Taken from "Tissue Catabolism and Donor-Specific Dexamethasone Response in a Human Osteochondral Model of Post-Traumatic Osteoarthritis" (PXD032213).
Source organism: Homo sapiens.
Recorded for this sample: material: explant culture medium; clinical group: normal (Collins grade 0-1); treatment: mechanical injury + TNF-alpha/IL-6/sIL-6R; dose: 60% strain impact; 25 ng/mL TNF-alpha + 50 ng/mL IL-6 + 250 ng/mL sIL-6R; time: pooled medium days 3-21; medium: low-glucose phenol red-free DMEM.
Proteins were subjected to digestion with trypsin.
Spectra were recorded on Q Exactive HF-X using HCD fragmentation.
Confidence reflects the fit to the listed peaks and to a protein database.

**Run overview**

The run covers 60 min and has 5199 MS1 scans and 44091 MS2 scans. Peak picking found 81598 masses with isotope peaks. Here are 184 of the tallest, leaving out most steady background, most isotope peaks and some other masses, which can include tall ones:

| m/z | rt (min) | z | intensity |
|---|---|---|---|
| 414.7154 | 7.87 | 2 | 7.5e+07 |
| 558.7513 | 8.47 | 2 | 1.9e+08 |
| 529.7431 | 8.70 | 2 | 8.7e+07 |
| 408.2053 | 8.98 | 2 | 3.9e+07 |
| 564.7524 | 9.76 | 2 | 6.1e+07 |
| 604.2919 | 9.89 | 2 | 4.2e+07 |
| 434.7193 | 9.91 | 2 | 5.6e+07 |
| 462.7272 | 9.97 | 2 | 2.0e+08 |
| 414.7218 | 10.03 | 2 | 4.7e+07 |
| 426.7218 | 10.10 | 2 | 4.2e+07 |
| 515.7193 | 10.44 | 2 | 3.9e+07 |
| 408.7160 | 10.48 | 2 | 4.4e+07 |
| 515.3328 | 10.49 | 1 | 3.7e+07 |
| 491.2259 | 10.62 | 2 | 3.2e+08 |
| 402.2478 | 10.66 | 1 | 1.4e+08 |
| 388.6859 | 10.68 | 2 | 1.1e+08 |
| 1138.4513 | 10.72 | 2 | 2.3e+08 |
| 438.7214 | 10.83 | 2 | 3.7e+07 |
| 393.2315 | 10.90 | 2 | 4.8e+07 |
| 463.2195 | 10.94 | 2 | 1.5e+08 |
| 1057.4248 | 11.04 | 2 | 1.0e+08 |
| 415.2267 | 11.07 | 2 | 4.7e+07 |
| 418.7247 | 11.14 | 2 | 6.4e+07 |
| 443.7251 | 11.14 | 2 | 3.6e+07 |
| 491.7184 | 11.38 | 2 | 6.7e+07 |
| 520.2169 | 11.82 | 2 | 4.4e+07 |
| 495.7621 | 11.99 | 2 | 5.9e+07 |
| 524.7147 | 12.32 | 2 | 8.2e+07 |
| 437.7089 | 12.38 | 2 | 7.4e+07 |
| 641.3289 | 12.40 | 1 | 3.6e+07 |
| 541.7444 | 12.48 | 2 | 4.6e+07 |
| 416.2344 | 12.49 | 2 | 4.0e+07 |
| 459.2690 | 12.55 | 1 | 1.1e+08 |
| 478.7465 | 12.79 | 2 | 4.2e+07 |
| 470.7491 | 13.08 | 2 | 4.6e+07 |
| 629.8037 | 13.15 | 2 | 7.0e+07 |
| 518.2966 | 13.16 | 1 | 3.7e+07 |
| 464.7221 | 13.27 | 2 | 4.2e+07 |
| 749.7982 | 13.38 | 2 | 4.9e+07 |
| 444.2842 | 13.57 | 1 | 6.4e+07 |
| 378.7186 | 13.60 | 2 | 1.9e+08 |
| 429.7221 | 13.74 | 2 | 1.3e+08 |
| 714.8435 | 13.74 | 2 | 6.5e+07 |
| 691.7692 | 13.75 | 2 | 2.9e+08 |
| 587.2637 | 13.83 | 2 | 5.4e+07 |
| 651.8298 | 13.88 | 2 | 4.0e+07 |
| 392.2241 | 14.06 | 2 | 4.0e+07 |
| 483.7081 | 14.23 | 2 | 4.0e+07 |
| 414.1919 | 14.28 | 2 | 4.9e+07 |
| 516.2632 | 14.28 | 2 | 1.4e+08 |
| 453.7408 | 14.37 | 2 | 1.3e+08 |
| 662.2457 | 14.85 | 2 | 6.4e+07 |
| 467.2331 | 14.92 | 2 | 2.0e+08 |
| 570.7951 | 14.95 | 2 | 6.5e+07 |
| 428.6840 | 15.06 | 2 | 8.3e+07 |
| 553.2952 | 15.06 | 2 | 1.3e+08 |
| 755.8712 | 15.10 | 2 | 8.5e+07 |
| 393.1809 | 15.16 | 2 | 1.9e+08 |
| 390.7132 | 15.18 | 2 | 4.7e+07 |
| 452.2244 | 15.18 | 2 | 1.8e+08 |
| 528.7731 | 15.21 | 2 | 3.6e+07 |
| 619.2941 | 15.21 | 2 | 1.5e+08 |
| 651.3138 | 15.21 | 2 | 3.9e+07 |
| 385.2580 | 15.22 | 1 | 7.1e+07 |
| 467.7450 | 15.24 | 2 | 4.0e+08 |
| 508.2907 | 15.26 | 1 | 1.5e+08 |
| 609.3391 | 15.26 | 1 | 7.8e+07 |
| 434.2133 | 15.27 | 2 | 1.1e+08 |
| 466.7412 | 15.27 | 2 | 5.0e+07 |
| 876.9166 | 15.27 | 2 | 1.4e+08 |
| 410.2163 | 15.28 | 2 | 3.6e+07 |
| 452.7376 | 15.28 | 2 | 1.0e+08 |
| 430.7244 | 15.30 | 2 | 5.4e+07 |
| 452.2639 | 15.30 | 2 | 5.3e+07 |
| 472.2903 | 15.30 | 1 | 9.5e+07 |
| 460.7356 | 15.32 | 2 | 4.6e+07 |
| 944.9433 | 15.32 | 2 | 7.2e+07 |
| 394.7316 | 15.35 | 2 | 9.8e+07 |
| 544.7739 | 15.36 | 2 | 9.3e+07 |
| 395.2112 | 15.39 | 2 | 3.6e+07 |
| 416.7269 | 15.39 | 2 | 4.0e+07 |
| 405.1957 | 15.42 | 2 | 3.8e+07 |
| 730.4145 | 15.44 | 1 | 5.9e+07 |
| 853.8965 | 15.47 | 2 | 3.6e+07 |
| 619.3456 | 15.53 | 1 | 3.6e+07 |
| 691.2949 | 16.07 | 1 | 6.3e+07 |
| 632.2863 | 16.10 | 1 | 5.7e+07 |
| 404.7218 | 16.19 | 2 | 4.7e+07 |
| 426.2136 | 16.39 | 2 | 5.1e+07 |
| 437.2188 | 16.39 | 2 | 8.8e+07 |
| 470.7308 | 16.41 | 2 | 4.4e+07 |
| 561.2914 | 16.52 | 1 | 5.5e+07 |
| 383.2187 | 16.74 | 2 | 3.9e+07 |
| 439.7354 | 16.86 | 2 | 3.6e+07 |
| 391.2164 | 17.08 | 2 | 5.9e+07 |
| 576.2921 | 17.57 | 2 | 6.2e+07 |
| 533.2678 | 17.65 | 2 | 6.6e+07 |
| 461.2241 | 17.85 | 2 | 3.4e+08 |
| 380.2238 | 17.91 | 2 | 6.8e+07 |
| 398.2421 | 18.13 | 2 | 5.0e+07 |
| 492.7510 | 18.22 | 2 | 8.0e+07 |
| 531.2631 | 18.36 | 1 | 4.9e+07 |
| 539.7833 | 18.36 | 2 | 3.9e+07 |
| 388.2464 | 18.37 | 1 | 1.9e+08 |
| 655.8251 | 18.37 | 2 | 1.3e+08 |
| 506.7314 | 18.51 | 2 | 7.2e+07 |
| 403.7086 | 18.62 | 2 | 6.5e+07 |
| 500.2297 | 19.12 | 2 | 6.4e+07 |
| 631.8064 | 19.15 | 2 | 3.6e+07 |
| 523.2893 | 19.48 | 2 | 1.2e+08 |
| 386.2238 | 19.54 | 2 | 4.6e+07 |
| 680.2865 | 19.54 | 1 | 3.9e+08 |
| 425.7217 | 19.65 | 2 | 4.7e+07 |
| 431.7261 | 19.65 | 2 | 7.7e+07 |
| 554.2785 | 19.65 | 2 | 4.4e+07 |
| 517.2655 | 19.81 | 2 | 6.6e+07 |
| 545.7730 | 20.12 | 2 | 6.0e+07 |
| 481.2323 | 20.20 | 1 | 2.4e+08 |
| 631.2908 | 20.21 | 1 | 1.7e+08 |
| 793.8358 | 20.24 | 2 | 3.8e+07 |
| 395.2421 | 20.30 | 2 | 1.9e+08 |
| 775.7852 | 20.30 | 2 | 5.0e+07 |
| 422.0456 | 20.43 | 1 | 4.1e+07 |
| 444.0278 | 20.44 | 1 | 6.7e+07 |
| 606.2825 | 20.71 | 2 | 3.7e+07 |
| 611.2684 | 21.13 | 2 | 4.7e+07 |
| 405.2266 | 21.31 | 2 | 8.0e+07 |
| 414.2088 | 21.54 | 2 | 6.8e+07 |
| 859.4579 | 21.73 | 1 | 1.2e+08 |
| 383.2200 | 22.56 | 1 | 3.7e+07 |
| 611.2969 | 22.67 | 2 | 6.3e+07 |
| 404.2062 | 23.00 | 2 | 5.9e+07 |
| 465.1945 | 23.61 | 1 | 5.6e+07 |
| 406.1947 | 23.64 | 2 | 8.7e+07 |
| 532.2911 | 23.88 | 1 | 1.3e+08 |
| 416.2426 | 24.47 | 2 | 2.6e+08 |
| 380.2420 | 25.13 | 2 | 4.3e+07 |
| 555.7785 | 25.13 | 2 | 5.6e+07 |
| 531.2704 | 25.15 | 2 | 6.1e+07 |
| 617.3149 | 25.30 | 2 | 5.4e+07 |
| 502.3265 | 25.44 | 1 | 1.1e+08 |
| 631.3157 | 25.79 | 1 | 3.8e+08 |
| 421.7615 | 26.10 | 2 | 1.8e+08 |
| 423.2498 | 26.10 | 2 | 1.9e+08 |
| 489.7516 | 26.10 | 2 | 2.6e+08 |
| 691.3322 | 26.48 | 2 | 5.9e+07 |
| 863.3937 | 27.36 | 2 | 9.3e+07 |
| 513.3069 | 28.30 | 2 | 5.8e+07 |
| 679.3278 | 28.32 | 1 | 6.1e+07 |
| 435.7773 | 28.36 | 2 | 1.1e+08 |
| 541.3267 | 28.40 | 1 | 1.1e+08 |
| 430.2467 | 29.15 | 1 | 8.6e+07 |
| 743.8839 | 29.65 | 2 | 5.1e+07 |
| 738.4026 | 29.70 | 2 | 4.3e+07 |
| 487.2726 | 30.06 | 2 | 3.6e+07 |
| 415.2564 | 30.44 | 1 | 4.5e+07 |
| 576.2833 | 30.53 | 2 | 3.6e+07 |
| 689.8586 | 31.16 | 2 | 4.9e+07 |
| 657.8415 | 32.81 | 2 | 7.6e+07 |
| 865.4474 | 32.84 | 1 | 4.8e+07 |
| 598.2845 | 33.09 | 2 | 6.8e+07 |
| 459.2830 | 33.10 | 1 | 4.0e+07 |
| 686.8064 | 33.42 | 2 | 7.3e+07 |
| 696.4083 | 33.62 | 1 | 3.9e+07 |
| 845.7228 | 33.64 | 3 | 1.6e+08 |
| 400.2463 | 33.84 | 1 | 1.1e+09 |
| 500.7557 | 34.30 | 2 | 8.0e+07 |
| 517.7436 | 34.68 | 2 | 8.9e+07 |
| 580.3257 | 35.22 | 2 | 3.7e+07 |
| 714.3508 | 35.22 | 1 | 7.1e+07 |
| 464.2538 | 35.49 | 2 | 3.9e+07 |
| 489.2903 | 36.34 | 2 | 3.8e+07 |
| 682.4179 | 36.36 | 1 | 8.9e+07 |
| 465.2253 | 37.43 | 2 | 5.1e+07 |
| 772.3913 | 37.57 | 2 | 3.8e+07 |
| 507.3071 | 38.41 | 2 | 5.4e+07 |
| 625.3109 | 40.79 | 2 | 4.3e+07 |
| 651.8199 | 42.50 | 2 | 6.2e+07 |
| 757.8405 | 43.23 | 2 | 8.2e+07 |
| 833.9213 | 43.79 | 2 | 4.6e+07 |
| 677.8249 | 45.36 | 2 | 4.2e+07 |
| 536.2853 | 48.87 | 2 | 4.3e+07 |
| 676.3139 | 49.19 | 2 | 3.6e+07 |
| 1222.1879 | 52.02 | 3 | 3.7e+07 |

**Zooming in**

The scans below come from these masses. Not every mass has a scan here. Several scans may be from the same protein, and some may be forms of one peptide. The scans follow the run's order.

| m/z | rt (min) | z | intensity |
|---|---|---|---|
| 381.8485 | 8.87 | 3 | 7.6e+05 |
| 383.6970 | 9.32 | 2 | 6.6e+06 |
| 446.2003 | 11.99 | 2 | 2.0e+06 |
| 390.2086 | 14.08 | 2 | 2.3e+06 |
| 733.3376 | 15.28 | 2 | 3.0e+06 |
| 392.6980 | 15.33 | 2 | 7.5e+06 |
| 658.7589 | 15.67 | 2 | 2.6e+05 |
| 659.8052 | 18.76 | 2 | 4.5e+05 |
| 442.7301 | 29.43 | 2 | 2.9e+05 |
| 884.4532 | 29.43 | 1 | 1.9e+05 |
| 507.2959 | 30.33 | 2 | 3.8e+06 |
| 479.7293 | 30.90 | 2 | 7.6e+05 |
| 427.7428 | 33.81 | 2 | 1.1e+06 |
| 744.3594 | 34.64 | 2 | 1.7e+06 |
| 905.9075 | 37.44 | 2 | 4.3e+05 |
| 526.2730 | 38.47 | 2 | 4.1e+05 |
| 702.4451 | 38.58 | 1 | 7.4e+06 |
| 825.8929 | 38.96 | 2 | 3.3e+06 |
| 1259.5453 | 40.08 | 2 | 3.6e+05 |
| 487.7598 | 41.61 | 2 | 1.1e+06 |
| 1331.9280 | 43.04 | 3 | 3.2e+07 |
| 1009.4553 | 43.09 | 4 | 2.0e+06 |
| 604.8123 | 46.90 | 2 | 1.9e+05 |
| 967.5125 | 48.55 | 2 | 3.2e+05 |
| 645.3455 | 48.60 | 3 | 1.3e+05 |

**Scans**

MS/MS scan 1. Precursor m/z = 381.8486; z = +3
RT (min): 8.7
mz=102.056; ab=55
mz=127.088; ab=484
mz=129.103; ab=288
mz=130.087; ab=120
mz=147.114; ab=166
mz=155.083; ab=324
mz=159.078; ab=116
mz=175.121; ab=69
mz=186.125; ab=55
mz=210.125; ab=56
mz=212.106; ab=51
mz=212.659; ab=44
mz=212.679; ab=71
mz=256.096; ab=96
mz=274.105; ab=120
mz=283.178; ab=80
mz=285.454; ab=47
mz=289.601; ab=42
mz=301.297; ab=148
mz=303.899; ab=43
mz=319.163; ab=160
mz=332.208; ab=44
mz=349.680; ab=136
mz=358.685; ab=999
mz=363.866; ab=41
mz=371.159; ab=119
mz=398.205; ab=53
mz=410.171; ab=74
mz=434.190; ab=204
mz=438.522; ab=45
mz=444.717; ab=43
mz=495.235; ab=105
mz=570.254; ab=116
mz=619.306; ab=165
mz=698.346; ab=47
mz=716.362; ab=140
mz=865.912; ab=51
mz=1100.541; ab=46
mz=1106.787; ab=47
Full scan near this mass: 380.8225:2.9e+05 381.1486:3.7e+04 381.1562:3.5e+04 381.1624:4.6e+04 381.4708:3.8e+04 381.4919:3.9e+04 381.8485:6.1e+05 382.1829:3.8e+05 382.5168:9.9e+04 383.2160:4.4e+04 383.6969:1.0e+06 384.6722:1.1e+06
Interpreted peaks: 147.114 -> y1 +K; 319.163 -> y3 +GD; 434.190 -> y4 +N[+0.9840]; 619.306 -> y6 +GK; 716.362 -> y7 +P; 358.685 -> y7++; 495.235 -> y10++ +TGD; 155.083 -> b2 +GP; 129.103 -> y1-H2O; 130.087 -> y1-NH3; 698.346 -> y7-H2O; 349.680 -> y7-H2O++; 410.171 -> b5-H2O; 127.088 -> a2; 159.078 -> int(TG); 186.125 -> int(GK); 256.096 -> int(TGD-H2O); 274.105 -> int(TGD); 283.178 -> int(PGK); 371.159 -> int(PTGD); 398.205 -> int(DPGK); 570.254 -> int(PGKN[+0.9840]GD)
Leading candidate: GPTGDPGKN[+0.9840]GDK
ID confidence: 0.99

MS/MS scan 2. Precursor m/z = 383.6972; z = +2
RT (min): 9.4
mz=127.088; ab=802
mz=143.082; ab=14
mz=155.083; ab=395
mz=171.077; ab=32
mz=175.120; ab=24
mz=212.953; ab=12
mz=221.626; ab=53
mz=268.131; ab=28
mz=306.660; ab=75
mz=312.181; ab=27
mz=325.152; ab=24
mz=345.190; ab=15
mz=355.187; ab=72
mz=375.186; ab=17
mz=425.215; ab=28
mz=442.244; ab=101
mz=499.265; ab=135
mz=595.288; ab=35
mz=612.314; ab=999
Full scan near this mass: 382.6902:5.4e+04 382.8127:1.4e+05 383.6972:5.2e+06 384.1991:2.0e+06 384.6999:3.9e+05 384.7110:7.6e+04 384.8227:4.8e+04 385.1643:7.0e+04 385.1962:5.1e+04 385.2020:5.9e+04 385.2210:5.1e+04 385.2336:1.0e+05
Interpreted peaks: 175.120 -> y1 +R; 345.190 -> y3 +P[+15.9949]G; 442.244 -> y4 +P; 221.626 -> y4++; 499.265 -> y5 +G; 612.314 -> y6 +P[+15.9949]; 306.660 -> y6++; 355.187 -> y7++ +P; 155.083 -> b2 +GP; 268.131 -> b3 +P[+15.9949]; 325.152 -> b4 +G; 425.215 -> y4-NH3; 595.288 -> y6-NH3; 127.088 -> a2; 375.186 -> parent-NH3++; 143.082 -> int(P[+15.9949]G-CO); 171.077 -> int(P[+15.9949]G)
Leading candidate: GPP[+15.9949]GPP[+15.9949]GR
ID confidence: 0.75

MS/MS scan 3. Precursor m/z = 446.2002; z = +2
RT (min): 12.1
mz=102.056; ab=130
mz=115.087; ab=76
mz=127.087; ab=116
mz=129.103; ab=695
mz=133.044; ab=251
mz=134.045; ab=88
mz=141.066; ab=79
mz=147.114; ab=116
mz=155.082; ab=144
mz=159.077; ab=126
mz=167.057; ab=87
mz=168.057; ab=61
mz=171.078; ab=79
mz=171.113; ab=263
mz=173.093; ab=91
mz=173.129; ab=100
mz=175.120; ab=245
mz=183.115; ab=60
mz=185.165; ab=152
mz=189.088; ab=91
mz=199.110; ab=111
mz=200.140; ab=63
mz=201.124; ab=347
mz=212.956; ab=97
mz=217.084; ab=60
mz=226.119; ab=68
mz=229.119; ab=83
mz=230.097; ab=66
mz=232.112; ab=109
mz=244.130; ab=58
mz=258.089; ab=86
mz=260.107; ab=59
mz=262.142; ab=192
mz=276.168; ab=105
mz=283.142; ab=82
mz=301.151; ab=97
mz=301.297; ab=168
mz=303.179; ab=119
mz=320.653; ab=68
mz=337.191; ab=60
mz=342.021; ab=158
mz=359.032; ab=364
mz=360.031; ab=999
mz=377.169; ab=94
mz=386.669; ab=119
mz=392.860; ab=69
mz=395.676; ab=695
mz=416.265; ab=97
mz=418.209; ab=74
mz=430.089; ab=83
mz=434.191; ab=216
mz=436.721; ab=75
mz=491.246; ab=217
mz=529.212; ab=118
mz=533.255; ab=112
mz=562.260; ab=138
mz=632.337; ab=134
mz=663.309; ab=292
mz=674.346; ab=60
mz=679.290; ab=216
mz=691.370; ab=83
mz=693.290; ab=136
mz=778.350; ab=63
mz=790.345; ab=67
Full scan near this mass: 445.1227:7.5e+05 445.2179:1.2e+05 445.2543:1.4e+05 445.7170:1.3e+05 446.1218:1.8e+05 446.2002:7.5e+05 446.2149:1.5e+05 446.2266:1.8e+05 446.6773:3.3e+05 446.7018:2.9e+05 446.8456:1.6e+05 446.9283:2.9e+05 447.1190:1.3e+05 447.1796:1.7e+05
Interpreted peaks: 134.045 -> y1 +D; 262.142 -> y2 +K; 377.169 -> y3 +D; 434.191 -> y4 +G; 533.255 -> y5 +V; 693.290 -> y6 +C[+57.0215]; 790.345 -> y7 +P; 395.676 -> y7++; 199.110 -> b2 +TP; 244.130 -> y2-H2O; 386.669 -> y7-H2O++; 171.113 -> a2; 301.151 -> int(GDK); 529.212 -> int(PC[+57.0215]VGD); 133.044 -> Imm-C(cam)
Leading candidate: TPC[+57.0215]VGDKD
ID confidence: 0.99

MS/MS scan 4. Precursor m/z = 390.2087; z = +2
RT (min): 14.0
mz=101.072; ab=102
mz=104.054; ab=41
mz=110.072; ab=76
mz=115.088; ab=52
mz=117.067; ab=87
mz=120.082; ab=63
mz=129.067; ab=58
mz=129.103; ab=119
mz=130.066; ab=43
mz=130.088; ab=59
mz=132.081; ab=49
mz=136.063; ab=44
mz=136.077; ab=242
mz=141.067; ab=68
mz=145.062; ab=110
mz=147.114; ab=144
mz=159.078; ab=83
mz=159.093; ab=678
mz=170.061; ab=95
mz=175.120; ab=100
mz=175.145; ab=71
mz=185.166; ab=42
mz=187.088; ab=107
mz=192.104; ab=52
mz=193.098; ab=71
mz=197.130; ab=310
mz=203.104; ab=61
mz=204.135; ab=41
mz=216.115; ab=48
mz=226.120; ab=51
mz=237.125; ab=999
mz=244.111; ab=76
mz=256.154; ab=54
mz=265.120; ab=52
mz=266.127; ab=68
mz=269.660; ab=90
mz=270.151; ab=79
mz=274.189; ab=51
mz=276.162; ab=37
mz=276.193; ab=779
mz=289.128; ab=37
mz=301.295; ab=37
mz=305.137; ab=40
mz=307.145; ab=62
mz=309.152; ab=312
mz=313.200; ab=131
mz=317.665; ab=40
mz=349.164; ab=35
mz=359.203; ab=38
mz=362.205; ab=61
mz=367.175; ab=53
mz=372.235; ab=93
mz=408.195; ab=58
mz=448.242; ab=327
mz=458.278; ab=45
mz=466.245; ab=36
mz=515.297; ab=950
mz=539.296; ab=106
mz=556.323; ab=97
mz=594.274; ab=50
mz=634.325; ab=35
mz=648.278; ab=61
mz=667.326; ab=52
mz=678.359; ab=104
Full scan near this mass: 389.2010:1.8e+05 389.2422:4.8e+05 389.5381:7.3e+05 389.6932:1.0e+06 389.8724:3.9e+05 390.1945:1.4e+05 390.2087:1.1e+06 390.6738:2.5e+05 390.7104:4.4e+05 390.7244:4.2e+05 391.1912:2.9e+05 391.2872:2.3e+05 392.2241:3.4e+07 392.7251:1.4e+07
Interpreted peaks: 203.104 -> y2 +PS; 359.203 -> y3 +R; 458.278 -> y4 +V; 515.297 -> y5 +G; 678.359 -> y6 +Y; 265.120 -> b2 +TY; 237.125 -> a2; 313.200 -> int(GVR); 136.077 -> Imm-Y
Leading candidate: TYGVRPS
ID confidence: 0.95

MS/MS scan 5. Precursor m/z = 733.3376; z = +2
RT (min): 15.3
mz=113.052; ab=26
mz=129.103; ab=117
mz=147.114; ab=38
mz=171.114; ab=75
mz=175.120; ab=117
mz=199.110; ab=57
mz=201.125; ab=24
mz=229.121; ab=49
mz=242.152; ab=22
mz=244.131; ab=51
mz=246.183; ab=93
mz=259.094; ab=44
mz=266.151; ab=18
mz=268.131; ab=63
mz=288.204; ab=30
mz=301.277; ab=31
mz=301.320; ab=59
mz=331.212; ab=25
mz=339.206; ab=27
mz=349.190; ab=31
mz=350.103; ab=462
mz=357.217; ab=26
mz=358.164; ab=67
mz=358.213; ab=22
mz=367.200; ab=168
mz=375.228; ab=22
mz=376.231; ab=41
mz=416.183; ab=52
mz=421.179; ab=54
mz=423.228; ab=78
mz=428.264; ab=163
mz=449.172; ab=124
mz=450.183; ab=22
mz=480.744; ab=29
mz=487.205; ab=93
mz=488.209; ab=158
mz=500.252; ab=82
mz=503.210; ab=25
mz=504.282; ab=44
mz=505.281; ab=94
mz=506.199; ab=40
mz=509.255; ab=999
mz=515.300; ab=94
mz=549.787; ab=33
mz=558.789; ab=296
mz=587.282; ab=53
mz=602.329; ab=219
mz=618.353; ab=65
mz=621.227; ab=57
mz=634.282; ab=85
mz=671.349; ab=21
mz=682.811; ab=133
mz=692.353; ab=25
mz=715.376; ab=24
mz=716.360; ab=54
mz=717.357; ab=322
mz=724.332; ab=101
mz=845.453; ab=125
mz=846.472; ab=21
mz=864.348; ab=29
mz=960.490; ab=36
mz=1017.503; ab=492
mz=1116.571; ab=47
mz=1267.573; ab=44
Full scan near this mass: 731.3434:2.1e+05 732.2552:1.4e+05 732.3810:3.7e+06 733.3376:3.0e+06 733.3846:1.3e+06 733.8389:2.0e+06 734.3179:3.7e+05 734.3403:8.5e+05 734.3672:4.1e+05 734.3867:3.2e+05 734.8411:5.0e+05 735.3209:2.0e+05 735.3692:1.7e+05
Compared with scan 3, the neutral mass is about 574.27 Da heavier. The peaks in common include that scan's b2. Shifted by that mass, divided by the ion's charge: that scan's y6 to 1267.573 (y12 here), y7++ to 682.811 (y13++ here).
Interpreted peaks: 175.120 -> y1 +R; 331.212 -> y3 +GV; 428.264 -> y4 +P; 515.300 -> y5 +S; 602.329 -> y6 +S; 717.357 -> y7 +D; 845.453 -> y8 +K; 423.228 -> y8++; 480.744 -> y9++ +D; 1017.503 -> y10 +G; 509.255 -> y10++; 1116.571 -> y11 +V; 558.789 -> y11++; 1267.573 -> y12 +C[+47.9847]; 634.282 -> y12++; 682.811 -> y13++ +P; 199.110 -> b2 +TP; 350.103 -> b3 +C[+47.9847]; 449.172 -> b4 +V; 506.199 -> b5 +G; 621.227 -> b6 +D; 864.348 -> b8 +KD; 500.252 -> y10-H2O++; 549.787 -> y11-H2O++; 171.114 -> a2; 421.179 -> a4; 724.332 -> parent-H2O++; 244.131 -> int(DK); 416.183 -> int(GDKD)
Leading candidate: TPC[+47.9847]VGDKDSSPGVR
ID confidence: 0.90

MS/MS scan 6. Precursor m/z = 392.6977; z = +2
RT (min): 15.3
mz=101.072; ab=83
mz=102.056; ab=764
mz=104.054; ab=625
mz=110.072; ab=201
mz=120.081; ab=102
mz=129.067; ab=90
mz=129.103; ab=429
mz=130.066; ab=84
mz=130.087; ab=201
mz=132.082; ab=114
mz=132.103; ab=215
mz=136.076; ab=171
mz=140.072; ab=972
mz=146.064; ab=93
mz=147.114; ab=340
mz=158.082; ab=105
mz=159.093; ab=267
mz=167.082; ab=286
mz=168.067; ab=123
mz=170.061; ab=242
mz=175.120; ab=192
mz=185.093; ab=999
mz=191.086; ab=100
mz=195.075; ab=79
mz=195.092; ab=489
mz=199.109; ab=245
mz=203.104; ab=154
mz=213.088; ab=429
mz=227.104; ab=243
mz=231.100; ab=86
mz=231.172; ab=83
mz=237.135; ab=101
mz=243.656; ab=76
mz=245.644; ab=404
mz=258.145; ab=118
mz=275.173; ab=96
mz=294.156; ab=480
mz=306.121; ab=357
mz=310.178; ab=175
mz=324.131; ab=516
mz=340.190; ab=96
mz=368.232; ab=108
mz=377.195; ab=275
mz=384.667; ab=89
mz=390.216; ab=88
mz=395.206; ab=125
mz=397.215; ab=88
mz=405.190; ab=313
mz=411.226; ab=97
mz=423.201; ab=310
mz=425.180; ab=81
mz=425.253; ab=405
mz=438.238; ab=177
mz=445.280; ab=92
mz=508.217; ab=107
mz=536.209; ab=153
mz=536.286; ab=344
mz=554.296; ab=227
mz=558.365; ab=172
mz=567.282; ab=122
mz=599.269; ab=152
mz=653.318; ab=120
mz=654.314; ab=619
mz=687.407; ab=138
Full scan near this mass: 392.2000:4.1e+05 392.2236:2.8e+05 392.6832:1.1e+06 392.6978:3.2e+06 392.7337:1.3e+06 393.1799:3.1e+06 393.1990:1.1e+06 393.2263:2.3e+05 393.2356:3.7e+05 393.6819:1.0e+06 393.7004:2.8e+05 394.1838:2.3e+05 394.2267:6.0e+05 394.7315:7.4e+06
Interpreted peaks: 132.103 -> y1 +I; 231.172 -> y2 +V; 368.232 -> y3 +H; 425.253 -> y4 +G; 554.296 -> y5 +E; 231.100 -> b2 +ET; 536.286 -> y5-H2O; 213.088 -> b2-H2O; 536.209 -> b5-H2O; 102.056 -> a1; 203.104 -> a2; 294.156 -> int(GHV); 306.121 -> int(EGH-H2O); 324.131 -> int(EGH); 423.201 -> int(EGHV); 425.180 -> int(TEGH); 110.072 -> Imm-H
Leading candidate: ETEGHVI
ID confidence: 0.98

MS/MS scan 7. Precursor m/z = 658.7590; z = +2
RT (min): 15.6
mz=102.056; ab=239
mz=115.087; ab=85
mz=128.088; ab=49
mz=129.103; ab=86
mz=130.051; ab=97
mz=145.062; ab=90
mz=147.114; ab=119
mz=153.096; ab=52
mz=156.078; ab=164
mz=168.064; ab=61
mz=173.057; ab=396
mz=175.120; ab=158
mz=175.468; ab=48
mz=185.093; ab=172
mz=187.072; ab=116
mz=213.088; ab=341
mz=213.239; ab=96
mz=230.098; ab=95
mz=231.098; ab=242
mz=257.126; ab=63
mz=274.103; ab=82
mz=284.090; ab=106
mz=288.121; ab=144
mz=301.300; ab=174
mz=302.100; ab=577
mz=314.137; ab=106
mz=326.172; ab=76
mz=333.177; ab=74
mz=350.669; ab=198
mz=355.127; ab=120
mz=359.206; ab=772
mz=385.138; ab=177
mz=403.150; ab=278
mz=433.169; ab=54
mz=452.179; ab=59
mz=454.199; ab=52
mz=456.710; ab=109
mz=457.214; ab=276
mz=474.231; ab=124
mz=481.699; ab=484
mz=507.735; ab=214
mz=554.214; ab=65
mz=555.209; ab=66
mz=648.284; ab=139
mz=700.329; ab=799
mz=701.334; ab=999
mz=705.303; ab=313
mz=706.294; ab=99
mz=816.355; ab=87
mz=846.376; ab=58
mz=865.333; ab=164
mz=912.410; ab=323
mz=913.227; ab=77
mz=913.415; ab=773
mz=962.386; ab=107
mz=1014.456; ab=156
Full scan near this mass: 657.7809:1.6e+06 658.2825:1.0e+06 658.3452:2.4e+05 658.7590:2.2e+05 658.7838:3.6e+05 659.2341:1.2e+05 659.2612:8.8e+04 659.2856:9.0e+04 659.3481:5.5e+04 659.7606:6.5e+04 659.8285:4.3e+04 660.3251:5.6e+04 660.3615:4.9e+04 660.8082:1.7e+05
Interpreted peaks: 175.120 -> y1 +R; 648.284 -> y5; 705.303 -> y6 +G; 865.333 -> y7 +C[+57.0215]; 433.169 -> y7++; 962.386 -> y8 +P; 481.699 -> y8++; 355.127 -> b3 +[-17.0265]-QEN; 452.179 -> b4 +P; 213.088 -> a2; 102.056 -> Imm-E
Leading candidate: [-17.0265]-QENPC[+57.0215]GPC[+57.0215]SER
ID confidence: 0.98

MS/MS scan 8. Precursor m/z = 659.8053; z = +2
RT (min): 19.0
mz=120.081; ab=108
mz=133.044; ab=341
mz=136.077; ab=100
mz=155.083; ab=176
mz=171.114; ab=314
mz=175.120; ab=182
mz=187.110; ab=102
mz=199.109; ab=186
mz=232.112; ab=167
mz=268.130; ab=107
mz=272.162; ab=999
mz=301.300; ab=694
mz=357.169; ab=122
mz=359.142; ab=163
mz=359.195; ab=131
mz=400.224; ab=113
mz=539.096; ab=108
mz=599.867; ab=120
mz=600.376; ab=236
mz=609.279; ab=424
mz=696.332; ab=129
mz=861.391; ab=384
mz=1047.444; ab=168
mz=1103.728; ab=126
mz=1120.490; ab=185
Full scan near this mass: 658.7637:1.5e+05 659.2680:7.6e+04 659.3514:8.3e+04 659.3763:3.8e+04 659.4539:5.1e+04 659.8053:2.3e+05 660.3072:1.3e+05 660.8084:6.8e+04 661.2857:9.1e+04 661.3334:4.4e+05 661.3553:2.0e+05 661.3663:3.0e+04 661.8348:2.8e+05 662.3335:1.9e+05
Compared with scan 3, this peptide measures about 427.21 Da heavier. The peaks in common include scan 3's b2. Moved by the same mass, divided by the ion's charge: scan 3's y4 to 861.391 (y9 here), y6 to 1120.490 (y11 here), y7++ to 609.279 (y12++ here).
Interpreted peaks: 272.162 -> y3 +PGV; 359.195 -> y4 +S; 861.391 -> y9; 1120.490 -> y11 +C[+57.0215]V; 609.279 -> y12++ +P; 199.109 -> b2 +TP; 359.142 -> b3 +C[+57.0215]; 1047.444 -> b10; 171.114 -> a2; 155.083 -> int(PG); 400.224 -> int(VGDK); 133.044 -> Imm-C(cam)
Leading candidate: TPC[+57.0215]VGDKDSSPGV
ID confidence: 0.99

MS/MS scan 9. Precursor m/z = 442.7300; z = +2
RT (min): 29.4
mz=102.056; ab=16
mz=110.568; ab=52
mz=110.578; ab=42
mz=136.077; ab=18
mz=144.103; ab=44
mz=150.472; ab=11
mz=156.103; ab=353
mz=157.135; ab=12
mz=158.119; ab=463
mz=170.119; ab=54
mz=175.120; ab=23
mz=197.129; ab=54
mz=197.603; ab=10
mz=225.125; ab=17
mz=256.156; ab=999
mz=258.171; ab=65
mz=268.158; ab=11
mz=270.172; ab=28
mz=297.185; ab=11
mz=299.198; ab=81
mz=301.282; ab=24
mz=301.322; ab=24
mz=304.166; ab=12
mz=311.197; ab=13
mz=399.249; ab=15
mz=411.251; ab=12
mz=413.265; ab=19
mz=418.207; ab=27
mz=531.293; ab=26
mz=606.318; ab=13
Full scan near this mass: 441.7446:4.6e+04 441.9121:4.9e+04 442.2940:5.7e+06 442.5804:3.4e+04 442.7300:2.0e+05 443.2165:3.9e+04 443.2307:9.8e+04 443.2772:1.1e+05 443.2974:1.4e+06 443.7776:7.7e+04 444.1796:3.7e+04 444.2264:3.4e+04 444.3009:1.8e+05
Interpreted peaks: 175.120 -> y1 +R; 304.166 -> y2 +E; 418.207 -> y3 +N; 531.293 -> y4 +L; 225.125 -> b2 +[-17.0265]-QL; 197.129 -> a2; 102.056 -> Imm-E
Leading candidate: [-17.0265]-QLELNER
ID confidence: 0.90

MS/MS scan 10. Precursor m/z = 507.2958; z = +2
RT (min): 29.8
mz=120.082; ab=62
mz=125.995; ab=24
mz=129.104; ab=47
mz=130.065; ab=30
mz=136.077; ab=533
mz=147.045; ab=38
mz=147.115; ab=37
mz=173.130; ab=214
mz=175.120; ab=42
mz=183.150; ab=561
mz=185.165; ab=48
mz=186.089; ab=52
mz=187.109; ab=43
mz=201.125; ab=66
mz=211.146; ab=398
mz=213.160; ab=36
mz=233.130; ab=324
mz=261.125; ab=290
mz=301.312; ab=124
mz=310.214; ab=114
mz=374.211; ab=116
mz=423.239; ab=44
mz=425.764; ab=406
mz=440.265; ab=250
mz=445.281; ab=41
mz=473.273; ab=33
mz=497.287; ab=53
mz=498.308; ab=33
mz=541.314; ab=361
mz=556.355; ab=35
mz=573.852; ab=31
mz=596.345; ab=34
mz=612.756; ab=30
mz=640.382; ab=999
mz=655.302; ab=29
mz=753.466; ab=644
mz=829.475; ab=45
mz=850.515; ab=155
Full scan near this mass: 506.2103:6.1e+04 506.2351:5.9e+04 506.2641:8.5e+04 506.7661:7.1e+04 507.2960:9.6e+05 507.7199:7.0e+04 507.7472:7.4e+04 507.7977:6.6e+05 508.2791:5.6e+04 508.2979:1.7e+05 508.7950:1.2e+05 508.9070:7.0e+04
Interpreted peaks: 187.109 -> y2 +PA; 440.265 -> y4 +PR; 541.314 -> y5 +T; 640.382 -> y6 +V; 753.466 -> y7 +I; 850.515 -> y8 +P; 425.764 -> y8++; 261.125 -> b2 +YP; 374.211 -> b3 +I; 423.239 -> y4-NH3; 233.130 -> a2; 173.130 -> int(VT-CO); 183.150 -> int(PI-CO); 185.165 -> int(IV-CO); 201.125 -> int(VT); 211.146 -> int(PI); 213.160 -> int(IV); 310.214 -> int(PIV); 136.077 -> Imm-Y
Leading candidate: YPIVTPRPA
ID confidence: 0.99

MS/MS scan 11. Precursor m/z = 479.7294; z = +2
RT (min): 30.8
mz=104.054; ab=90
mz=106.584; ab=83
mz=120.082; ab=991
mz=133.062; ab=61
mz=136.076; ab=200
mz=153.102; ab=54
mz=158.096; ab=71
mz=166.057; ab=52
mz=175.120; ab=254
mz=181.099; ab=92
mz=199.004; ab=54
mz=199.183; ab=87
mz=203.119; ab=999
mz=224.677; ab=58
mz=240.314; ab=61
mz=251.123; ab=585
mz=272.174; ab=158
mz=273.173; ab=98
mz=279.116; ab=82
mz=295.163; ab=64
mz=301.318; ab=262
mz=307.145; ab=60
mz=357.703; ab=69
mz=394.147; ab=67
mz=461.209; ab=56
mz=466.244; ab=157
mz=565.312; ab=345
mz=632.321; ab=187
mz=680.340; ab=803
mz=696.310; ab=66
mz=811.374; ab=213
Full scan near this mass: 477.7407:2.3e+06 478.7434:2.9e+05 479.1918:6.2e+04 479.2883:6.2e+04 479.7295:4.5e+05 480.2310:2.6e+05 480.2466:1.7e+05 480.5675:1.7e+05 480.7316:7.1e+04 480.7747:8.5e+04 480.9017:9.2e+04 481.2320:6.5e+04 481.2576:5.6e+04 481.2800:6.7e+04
Interpreted peaks: 175.120 -> y1 +R; 466.244 -> y3 +YQ; 565.312 -> y4 +V; 680.340 -> y5 +D; 811.374 -> y6 +M; 279.116 -> b2 +FM; 394.147 -> b3 +D; 251.123 -> a2; 104.054 -> Imm-M; 120.082 -> Imm-F; 136.076 -> Imm-Y
Leading candidate: FMDVYQR
ID confidence: 0.99

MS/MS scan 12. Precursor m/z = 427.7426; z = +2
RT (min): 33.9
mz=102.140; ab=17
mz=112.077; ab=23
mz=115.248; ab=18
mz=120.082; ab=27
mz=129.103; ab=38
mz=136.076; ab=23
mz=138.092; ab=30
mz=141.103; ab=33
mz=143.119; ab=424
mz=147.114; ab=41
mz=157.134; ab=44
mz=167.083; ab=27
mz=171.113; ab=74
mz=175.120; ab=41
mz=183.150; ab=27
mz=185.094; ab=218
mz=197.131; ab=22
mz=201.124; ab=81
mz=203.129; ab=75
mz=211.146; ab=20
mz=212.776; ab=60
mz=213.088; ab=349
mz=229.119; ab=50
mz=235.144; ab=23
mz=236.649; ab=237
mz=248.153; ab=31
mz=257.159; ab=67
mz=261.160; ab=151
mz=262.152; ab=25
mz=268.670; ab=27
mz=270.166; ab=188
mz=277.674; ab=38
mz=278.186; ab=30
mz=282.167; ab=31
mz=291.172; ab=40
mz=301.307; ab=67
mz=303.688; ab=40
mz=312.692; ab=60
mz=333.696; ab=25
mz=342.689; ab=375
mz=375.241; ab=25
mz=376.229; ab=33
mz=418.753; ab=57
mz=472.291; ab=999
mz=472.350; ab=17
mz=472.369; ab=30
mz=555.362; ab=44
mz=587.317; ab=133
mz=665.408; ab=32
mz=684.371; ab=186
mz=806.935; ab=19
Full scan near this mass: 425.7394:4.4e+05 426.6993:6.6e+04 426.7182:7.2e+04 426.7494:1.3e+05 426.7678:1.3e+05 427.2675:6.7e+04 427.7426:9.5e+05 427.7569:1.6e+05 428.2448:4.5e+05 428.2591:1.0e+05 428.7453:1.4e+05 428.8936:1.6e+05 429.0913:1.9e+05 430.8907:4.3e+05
Interpreted peaks: 175.120 -> y1 +R; 262.152 -> y2 +S; 375.241 -> y3 +L; 472.291 -> y4 +P; 236.649 -> y4++; 587.317 -> y5 +D; 684.371 -> y6 +P; 342.689 -> y6++; 171.113 -> b2 +GL; 143.119 -> a2; 183.150 -> int(LP-CO); 185.094 -> int(PD-CO); 201.124 -> int(LS); 211.146 -> int(LP); 213.088 -> int(PD)
Leading candidate: GLPDPLSR
ID confidence: 0.99

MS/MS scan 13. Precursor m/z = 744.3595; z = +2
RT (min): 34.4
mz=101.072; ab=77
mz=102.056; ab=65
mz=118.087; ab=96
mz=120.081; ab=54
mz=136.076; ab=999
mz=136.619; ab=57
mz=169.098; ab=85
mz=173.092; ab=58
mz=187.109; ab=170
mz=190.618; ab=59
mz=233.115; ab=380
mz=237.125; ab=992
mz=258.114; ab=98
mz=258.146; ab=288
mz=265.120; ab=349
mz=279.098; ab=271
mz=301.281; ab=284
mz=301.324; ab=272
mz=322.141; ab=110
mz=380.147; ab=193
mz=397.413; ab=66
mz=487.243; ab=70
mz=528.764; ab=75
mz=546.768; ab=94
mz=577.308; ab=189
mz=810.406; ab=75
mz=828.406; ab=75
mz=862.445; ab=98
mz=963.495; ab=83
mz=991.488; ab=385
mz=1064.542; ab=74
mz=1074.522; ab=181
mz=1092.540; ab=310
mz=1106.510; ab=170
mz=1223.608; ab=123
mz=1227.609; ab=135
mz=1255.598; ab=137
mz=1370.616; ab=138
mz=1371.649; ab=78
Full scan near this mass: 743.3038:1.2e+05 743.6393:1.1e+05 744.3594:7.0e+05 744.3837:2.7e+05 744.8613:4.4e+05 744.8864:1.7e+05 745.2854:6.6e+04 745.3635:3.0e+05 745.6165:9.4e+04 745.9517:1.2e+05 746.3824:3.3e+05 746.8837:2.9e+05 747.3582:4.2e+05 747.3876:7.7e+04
Interpreted peaks: 118.087 -> y1 +V; 233.115 -> y2 +D; 1223.608 -> y11; 265.120 -> b2 +TY; 322.141 -> b3 +G; 577.308 -> b5 +VR; 862.445 -> b8 +PST; 991.488 -> b9 +E; 1092.540 -> b10 +T; 546.768 -> b10++; 1255.598 -> b11 +Y; 1370.616 -> b12 +D; 487.243 -> b9-H2O++; 1074.522 -> b10-H2O; 237.125 -> a2; 963.495 -> a9; 1064.542 -> a10; 1227.609 -> a11; 279.098 -> int(YD); 380.147 -> int(TYD); 102.056 -> Imm-E; 136.076 -> Imm-Y
Leading candidate: TYGVRPSTETYDV
ID confidence: 0.99

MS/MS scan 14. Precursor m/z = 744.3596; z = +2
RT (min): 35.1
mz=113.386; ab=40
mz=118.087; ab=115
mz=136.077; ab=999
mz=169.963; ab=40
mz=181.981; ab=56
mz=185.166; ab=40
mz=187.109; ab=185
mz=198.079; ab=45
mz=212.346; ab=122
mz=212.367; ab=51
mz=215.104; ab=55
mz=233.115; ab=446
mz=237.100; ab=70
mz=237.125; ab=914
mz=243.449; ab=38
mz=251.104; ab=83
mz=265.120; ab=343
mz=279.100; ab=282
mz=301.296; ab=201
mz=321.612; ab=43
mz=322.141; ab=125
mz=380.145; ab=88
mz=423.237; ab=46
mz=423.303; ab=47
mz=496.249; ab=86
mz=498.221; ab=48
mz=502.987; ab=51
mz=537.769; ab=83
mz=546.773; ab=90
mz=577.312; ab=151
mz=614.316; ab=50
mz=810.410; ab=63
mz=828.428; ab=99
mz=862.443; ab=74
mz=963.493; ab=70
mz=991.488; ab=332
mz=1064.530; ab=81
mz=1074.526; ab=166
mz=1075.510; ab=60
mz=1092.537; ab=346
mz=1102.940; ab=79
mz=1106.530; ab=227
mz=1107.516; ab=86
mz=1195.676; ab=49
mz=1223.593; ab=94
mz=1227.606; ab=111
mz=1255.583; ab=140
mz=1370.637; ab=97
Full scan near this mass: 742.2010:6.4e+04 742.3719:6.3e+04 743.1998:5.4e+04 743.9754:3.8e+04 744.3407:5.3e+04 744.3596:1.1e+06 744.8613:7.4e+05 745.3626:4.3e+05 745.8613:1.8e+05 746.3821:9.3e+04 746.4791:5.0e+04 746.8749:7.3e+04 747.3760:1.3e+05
Same precursor as scan 13. Recurring here: scan 13's b8, b9, b10, b10++, b12, y1, y2 and y11.
Interpreted peaks: 118.087 -> y1 +V; 233.115 -> y2 +D; 1223.593 -> y11; 265.120 -> b2 +TY; 322.141 -> b3 +G; 577.312 -> b5 +VR; 862.443 -> b8 +PST; 991.488 -> b9 +E; 496.249 -> b9++; 1092.537 -> b10 +T; 546.773 -> b10++; 1370.637 -> b12 +YD; 215.104 -> y2-H2O; 1074.526 -> b10-H2O; 1075.510 -> b10-NH3; 537.769 -> b10-H2O++; 237.125 -> a2; 963.493 -> a9; 251.104 -> int(YD-CO); 279.100 -> int(YD); 380.145 -> int(TYD); 136.077 -> Imm-Y
Leading candidate: TYGVRPSTETYDV
ID confidence: 0.99

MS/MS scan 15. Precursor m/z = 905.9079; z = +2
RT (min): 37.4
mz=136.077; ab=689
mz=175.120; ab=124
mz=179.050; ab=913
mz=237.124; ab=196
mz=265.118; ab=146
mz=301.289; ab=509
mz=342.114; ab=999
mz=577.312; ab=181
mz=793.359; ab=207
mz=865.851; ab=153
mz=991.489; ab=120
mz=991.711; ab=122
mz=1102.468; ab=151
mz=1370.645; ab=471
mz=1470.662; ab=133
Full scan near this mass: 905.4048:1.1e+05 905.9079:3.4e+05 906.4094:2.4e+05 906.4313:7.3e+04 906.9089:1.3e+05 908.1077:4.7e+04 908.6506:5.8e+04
Relative to scan 14, the neutral mass is about 323.10 Da heavier. Recurring here: that scan's b2, b5 and b9.
Interpreted peaks: 179.050 -> y1 +C[+57.0215]; 342.114 -> y2 +Y; 265.118 -> b2 +TY; 577.312 -> b5 +GVR; 991.489 -> b9; 237.124 -> a2; 136.077 -> Imm-Y
Leading candidate: TYGVRPSTETYDVYC[+57.0215]
ID confidence: 0.90

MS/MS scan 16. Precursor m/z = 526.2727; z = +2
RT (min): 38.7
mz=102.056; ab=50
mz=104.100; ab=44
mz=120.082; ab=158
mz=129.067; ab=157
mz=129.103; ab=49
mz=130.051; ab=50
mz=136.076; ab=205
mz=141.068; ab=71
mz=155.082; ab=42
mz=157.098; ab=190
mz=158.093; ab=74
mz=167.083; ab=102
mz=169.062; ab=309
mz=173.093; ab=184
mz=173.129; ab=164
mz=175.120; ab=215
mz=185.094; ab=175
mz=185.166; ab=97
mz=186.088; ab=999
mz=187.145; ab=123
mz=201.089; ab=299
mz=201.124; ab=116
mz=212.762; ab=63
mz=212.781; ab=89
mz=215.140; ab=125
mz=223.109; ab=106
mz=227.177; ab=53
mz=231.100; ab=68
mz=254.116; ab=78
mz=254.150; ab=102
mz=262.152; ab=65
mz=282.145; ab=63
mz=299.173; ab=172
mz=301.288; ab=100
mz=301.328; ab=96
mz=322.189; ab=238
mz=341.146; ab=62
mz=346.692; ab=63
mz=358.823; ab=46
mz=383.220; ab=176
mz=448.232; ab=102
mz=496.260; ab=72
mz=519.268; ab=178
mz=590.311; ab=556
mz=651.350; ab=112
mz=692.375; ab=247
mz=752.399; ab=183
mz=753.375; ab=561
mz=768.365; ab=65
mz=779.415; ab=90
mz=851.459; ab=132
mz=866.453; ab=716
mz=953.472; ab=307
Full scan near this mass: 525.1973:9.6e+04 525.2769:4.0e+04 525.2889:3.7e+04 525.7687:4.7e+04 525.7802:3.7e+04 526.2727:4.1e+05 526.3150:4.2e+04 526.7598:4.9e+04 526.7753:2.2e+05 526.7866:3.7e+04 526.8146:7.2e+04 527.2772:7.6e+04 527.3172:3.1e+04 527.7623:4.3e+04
Interpreted peaks: 175.120 -> y1 +R; 262.152 -> y2 +S; 448.232 -> y3 +W; 519.268 -> y4 +A; 590.311 -> y5 +A; 753.375 -> y6 +Y; 866.453 -> y7 +L; 186.088 -> b2 +GQ; 299.173 -> b3 +L; 169.062 -> b2-NH3; 282.145 -> b3-NH3; 158.093 -> a2; 136.076 -> Imm-Y
Leading candidate: GQLYAAWSR
ID confidence: 0.99

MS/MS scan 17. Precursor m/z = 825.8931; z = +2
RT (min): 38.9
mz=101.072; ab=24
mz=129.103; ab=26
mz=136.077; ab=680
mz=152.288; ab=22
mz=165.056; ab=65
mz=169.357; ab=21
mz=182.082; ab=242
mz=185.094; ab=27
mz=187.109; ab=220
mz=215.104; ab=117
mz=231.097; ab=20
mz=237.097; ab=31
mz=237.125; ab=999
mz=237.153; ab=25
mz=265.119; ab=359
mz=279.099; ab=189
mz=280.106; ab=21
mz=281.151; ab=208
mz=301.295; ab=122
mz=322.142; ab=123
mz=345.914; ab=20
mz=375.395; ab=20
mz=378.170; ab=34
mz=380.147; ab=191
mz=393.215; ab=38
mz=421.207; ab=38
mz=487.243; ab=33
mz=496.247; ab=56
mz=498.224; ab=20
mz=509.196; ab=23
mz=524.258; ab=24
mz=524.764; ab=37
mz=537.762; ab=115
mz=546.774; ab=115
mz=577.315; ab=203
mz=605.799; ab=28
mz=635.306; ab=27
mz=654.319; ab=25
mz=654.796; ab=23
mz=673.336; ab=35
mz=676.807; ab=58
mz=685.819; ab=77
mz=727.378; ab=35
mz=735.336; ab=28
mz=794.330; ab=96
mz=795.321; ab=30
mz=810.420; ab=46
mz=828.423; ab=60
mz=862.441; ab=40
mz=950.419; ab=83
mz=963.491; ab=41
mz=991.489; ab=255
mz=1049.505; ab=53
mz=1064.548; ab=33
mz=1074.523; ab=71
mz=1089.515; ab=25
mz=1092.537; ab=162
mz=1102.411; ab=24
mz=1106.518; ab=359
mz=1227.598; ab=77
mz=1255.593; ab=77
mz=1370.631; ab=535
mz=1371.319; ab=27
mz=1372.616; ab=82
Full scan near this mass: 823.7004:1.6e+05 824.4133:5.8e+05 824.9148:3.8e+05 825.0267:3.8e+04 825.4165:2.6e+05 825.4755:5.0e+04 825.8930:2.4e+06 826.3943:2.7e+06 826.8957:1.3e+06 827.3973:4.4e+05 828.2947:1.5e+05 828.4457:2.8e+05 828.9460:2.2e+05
Against scan 15, this peptide measures about 160.03 Da lighter. The peaks in common include that scan's b2, b5 and b9. Moved by the same mass: that scan's y2 to 182.082 (y1 here).
Interpreted peaks: 182.082 -> y1 +Y; 281.151 -> y2 +V; 265.119 -> b2 +TY; 322.142 -> b3 +G; 421.207 -> b4 +V; 577.315 -> b5 +R; 862.441 -> b8 +PST; 991.489 -> b9 +E; 496.247 -> b9++; 1092.537 -> b10 +T; 546.774 -> b10++; 1255.593 -> b11 +Y; 1370.631 -> b12 +D; 685.819 -> b12++; 378.170 -> y3-H2O; 487.243 -> b9-H2O++; 1074.523 -> b10-H2O; 537.762 -> b10-H2O++; 676.807 -> b12-H2O++; 237.125 -> a2; 393.215 -> a4; 963.491 -> a9; 1064.548 -> a10; 185.094 -> int(PS); 187.109 -> int(DV-CO); 215.104 -> int(DV); 231.097 -> int(TE); 279.099 -> int(YD); 380.147 -> int(TYD); 136.077 -> Imm-Y
Leading candidate: TYGVRPSTETYDVY
ID confidence: 0.99

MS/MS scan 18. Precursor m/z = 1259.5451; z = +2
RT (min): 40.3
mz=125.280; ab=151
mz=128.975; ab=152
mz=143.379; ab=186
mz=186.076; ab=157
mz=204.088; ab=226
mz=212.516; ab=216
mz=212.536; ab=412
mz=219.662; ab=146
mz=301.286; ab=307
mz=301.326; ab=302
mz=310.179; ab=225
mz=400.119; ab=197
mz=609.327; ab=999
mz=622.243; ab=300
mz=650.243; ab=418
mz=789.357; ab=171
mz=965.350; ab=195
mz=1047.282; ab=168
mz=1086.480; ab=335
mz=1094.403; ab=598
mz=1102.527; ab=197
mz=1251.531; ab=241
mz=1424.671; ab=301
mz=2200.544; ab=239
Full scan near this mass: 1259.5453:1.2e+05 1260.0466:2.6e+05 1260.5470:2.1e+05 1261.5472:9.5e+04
Interpreted peaks: 310.179 -> y2 +YK; 609.327 -> y5 +PTT; 1086.480 -> y9; 1424.671 -> y12 +PQI; 650.243 -> b6; 965.350 -> b8 +WE; 1094.403 -> b9 +E; 622.243 -> a6
Leading candidate: C[+57.0215]Q[-17.0265]PSGHWEEPQITC[+57.0215]TDPTTYK
ID confidence: 0.35

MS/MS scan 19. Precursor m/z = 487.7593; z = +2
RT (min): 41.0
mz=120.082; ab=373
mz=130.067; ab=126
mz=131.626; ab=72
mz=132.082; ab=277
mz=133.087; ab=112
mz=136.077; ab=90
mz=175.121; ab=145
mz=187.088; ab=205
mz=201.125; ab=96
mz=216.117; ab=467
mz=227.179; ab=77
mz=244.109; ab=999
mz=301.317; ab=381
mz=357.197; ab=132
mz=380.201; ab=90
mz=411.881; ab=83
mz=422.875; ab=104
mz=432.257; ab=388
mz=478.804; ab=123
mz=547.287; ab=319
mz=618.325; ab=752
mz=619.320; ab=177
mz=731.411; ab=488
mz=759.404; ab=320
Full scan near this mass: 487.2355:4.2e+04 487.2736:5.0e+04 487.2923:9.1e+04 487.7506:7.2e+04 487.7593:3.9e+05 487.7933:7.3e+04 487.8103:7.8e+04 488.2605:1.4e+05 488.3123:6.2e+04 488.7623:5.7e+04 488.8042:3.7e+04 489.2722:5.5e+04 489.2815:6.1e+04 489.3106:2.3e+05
Interpreted peaks: 175.121 -> y1 +R; 432.257 -> y4 +GSL; 547.287 -> y5 +D; 618.325 -> y6 +A; 731.411 -> y7 +L; 244.109 -> b2 +GW; 357.197 -> b3 +L; 216.117 -> a2; 201.125 -> int(SL)
Leading candidate: GWLADGSLR
ID confidence: 0.99

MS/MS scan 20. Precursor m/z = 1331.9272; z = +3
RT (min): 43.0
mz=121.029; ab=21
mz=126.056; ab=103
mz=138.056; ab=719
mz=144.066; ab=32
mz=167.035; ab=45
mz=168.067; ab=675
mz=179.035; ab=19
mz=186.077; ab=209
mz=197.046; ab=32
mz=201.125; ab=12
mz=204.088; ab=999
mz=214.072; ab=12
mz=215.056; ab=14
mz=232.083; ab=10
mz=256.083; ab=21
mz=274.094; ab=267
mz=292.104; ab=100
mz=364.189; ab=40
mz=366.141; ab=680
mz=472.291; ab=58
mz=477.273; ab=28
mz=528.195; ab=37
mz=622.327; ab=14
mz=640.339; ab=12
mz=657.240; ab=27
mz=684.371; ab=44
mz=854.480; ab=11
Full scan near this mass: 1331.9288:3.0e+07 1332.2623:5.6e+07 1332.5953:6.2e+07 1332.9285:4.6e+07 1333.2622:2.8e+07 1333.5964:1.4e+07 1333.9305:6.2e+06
Interpreted peaks: none made
Leading candidate: not identified

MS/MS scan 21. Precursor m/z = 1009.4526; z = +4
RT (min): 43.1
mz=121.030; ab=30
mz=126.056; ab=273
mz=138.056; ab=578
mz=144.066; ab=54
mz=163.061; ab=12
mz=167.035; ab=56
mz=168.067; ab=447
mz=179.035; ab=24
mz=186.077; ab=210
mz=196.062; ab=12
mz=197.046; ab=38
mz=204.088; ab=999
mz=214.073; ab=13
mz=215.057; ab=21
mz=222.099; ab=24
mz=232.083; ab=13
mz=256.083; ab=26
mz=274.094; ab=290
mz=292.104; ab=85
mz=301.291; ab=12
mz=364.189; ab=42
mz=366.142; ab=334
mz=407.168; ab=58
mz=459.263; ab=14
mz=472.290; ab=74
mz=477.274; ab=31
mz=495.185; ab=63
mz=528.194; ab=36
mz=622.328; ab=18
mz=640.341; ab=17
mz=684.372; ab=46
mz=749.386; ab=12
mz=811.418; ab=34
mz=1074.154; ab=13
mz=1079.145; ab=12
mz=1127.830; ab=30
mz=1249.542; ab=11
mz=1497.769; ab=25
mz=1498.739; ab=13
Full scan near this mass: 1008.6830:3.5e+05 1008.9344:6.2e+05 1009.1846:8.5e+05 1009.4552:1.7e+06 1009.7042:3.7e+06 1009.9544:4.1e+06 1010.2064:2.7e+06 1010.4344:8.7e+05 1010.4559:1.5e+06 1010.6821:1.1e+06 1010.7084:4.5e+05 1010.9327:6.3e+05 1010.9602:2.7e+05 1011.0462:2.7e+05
Interpreted peaks: none made
Leading candidate: not identified

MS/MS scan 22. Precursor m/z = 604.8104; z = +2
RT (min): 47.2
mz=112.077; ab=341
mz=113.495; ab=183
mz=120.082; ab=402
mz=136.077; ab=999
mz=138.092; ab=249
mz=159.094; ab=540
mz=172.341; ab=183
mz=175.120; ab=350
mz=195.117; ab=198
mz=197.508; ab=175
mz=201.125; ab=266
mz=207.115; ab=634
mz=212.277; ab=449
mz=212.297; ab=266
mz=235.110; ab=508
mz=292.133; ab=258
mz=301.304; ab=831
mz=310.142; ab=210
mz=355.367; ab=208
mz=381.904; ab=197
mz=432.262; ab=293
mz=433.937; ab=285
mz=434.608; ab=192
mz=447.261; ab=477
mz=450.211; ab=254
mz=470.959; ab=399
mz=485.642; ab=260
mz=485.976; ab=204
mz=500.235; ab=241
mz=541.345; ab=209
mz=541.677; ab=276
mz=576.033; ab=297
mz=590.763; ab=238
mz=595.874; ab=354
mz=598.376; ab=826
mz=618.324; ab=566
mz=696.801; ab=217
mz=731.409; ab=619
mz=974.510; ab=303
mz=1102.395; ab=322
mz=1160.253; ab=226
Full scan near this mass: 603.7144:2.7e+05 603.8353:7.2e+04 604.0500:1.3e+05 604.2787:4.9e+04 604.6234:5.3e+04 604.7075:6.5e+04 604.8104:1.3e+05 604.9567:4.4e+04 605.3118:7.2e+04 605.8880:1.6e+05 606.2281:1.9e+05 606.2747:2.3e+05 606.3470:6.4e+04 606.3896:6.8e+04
Compared with scan 19, this peptide measures about 234.10 Da heavier. Recurring here: scan 19's y1, y4, y6 and y7.
Interpreted peaks: 175.120 -> y1 +R; 432.262 -> y4 +GSL; 618.324 -> y6 +AD; 731.409 -> y7 +L; 974.510 -> y9 +GW; 235.110 -> b2 +YA; 292.133 -> b3 +G; 207.115 -> a2; 136.077 -> Imm-Y; 159.094 -> Imm-W
Leading candidate: YAGWLADGSLR
ID confidence: 0.99

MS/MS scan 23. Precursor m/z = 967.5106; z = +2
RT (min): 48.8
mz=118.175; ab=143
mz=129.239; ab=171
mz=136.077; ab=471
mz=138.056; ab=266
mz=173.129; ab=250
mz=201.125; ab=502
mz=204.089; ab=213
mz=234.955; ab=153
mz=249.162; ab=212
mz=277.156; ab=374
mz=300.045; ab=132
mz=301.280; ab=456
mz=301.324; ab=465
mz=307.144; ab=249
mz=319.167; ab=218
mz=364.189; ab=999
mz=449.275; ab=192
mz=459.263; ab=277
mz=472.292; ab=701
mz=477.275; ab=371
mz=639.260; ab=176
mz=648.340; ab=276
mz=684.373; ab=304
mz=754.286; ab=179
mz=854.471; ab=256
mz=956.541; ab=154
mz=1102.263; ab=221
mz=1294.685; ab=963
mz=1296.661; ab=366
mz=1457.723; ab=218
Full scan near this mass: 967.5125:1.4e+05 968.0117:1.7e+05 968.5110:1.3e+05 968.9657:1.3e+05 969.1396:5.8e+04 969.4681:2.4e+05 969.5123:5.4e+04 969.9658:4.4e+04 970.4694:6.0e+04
Interpreted peaks: 472.292 -> y4; 684.373 -> y6 +PD; 854.471 -> y8 +GL; 1294.685 -> y12; 201.125 -> b2 +TV; 364.189 -> b3 +Y; 477.275 -> b4 +L; 459.263 -> b4-H2O; 173.129 -> a2; 249.162 -> int(YL-CO); 277.156 -> int(YL); 136.077 -> Imm-Y
Leading candidate: TVYLYPNQTGLPDPLSR
ID confidence: 0.90

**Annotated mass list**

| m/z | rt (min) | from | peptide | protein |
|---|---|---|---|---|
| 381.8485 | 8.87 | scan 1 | GPTGDPGKN[+0.9840]GDK | COL1A2 |
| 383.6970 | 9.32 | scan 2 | GPP[+15.9949]GPP[+15.9949]GR (uncertain) | COL1A2 (or a close relative), if the peptide is right |
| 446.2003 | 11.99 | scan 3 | TPC[+57.0215]VGDKD | ACAN |
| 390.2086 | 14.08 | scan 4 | TYGVRPS | ACAN |
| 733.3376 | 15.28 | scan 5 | TPC[+47.9847]VGDKDSSPGVR | ACAN |
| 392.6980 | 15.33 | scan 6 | ETEGHVI | ACAN |
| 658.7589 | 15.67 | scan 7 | [-17.0265]-QENPC[+57.0215]GPC[+57.0215]SER | VEGFA |
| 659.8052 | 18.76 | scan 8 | TPC[+57.0215]VGDKDSSPGV | ACAN |
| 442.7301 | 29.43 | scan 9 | [-17.0265]-QLELNER | VEGFA (or a close relative) |
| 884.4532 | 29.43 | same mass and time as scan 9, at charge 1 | [-17.0265]-QLELNER | VEGFA (or a close relative) |
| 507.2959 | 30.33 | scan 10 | YPIVTPRPA | ACAN |
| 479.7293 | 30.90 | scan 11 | FMDVYQR | VEGFA (or a close relative) |
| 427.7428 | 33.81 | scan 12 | GLPDPLSR | ACAN |
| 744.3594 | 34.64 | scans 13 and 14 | TYGVRPSTETYDV | ACAN |
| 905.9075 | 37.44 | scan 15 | TYGVRPSTETYDVYC[+57.0215] | ACAN |
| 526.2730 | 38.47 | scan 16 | GQLYAAWSR | ACAN |
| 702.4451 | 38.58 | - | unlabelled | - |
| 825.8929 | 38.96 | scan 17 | TYGVRPSTETYDVY | ACAN |
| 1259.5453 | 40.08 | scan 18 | C[+57.0215]Q[-17.0265]PSGHWEEPQITC[+57.0215]TDPTTYK (only a guess) | ACAN, if the peptide is right |
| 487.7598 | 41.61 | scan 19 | GWLADGSLR | ACAN |
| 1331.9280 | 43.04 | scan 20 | unlabelled | - |
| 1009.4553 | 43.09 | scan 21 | unlabelled | - |
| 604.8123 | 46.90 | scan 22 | YAGWLADGSLR | ACAN |
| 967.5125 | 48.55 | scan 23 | TVYLYPNQTGLPDPLSR | ACAN |
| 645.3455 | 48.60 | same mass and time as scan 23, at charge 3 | TVYLYPNQTGLPDPLSR | ACAN |

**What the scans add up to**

- Scans 3, 4, 5, 6, 8, 10, 12, 13, 14, 15, 16, 17, 19, 22 and 23: 14 peptides of Aggrecan core protein (ACAN, P16112). These scans cover residues 543-571, 609-617, 623-642, 652-668 and 2295-2301 of its 2530 residues. Scan 18 may belong here too.
- Scans 7, 9 and 11: 3 peptides of Isoform VEGF165 of Vascular endothelial growth factor A, long form (VEGFA, P15692-4). These scans cover residues 43-49, 139-149 and 176-182 of its 191 residues. 2 of the peptides could also come from a close relative.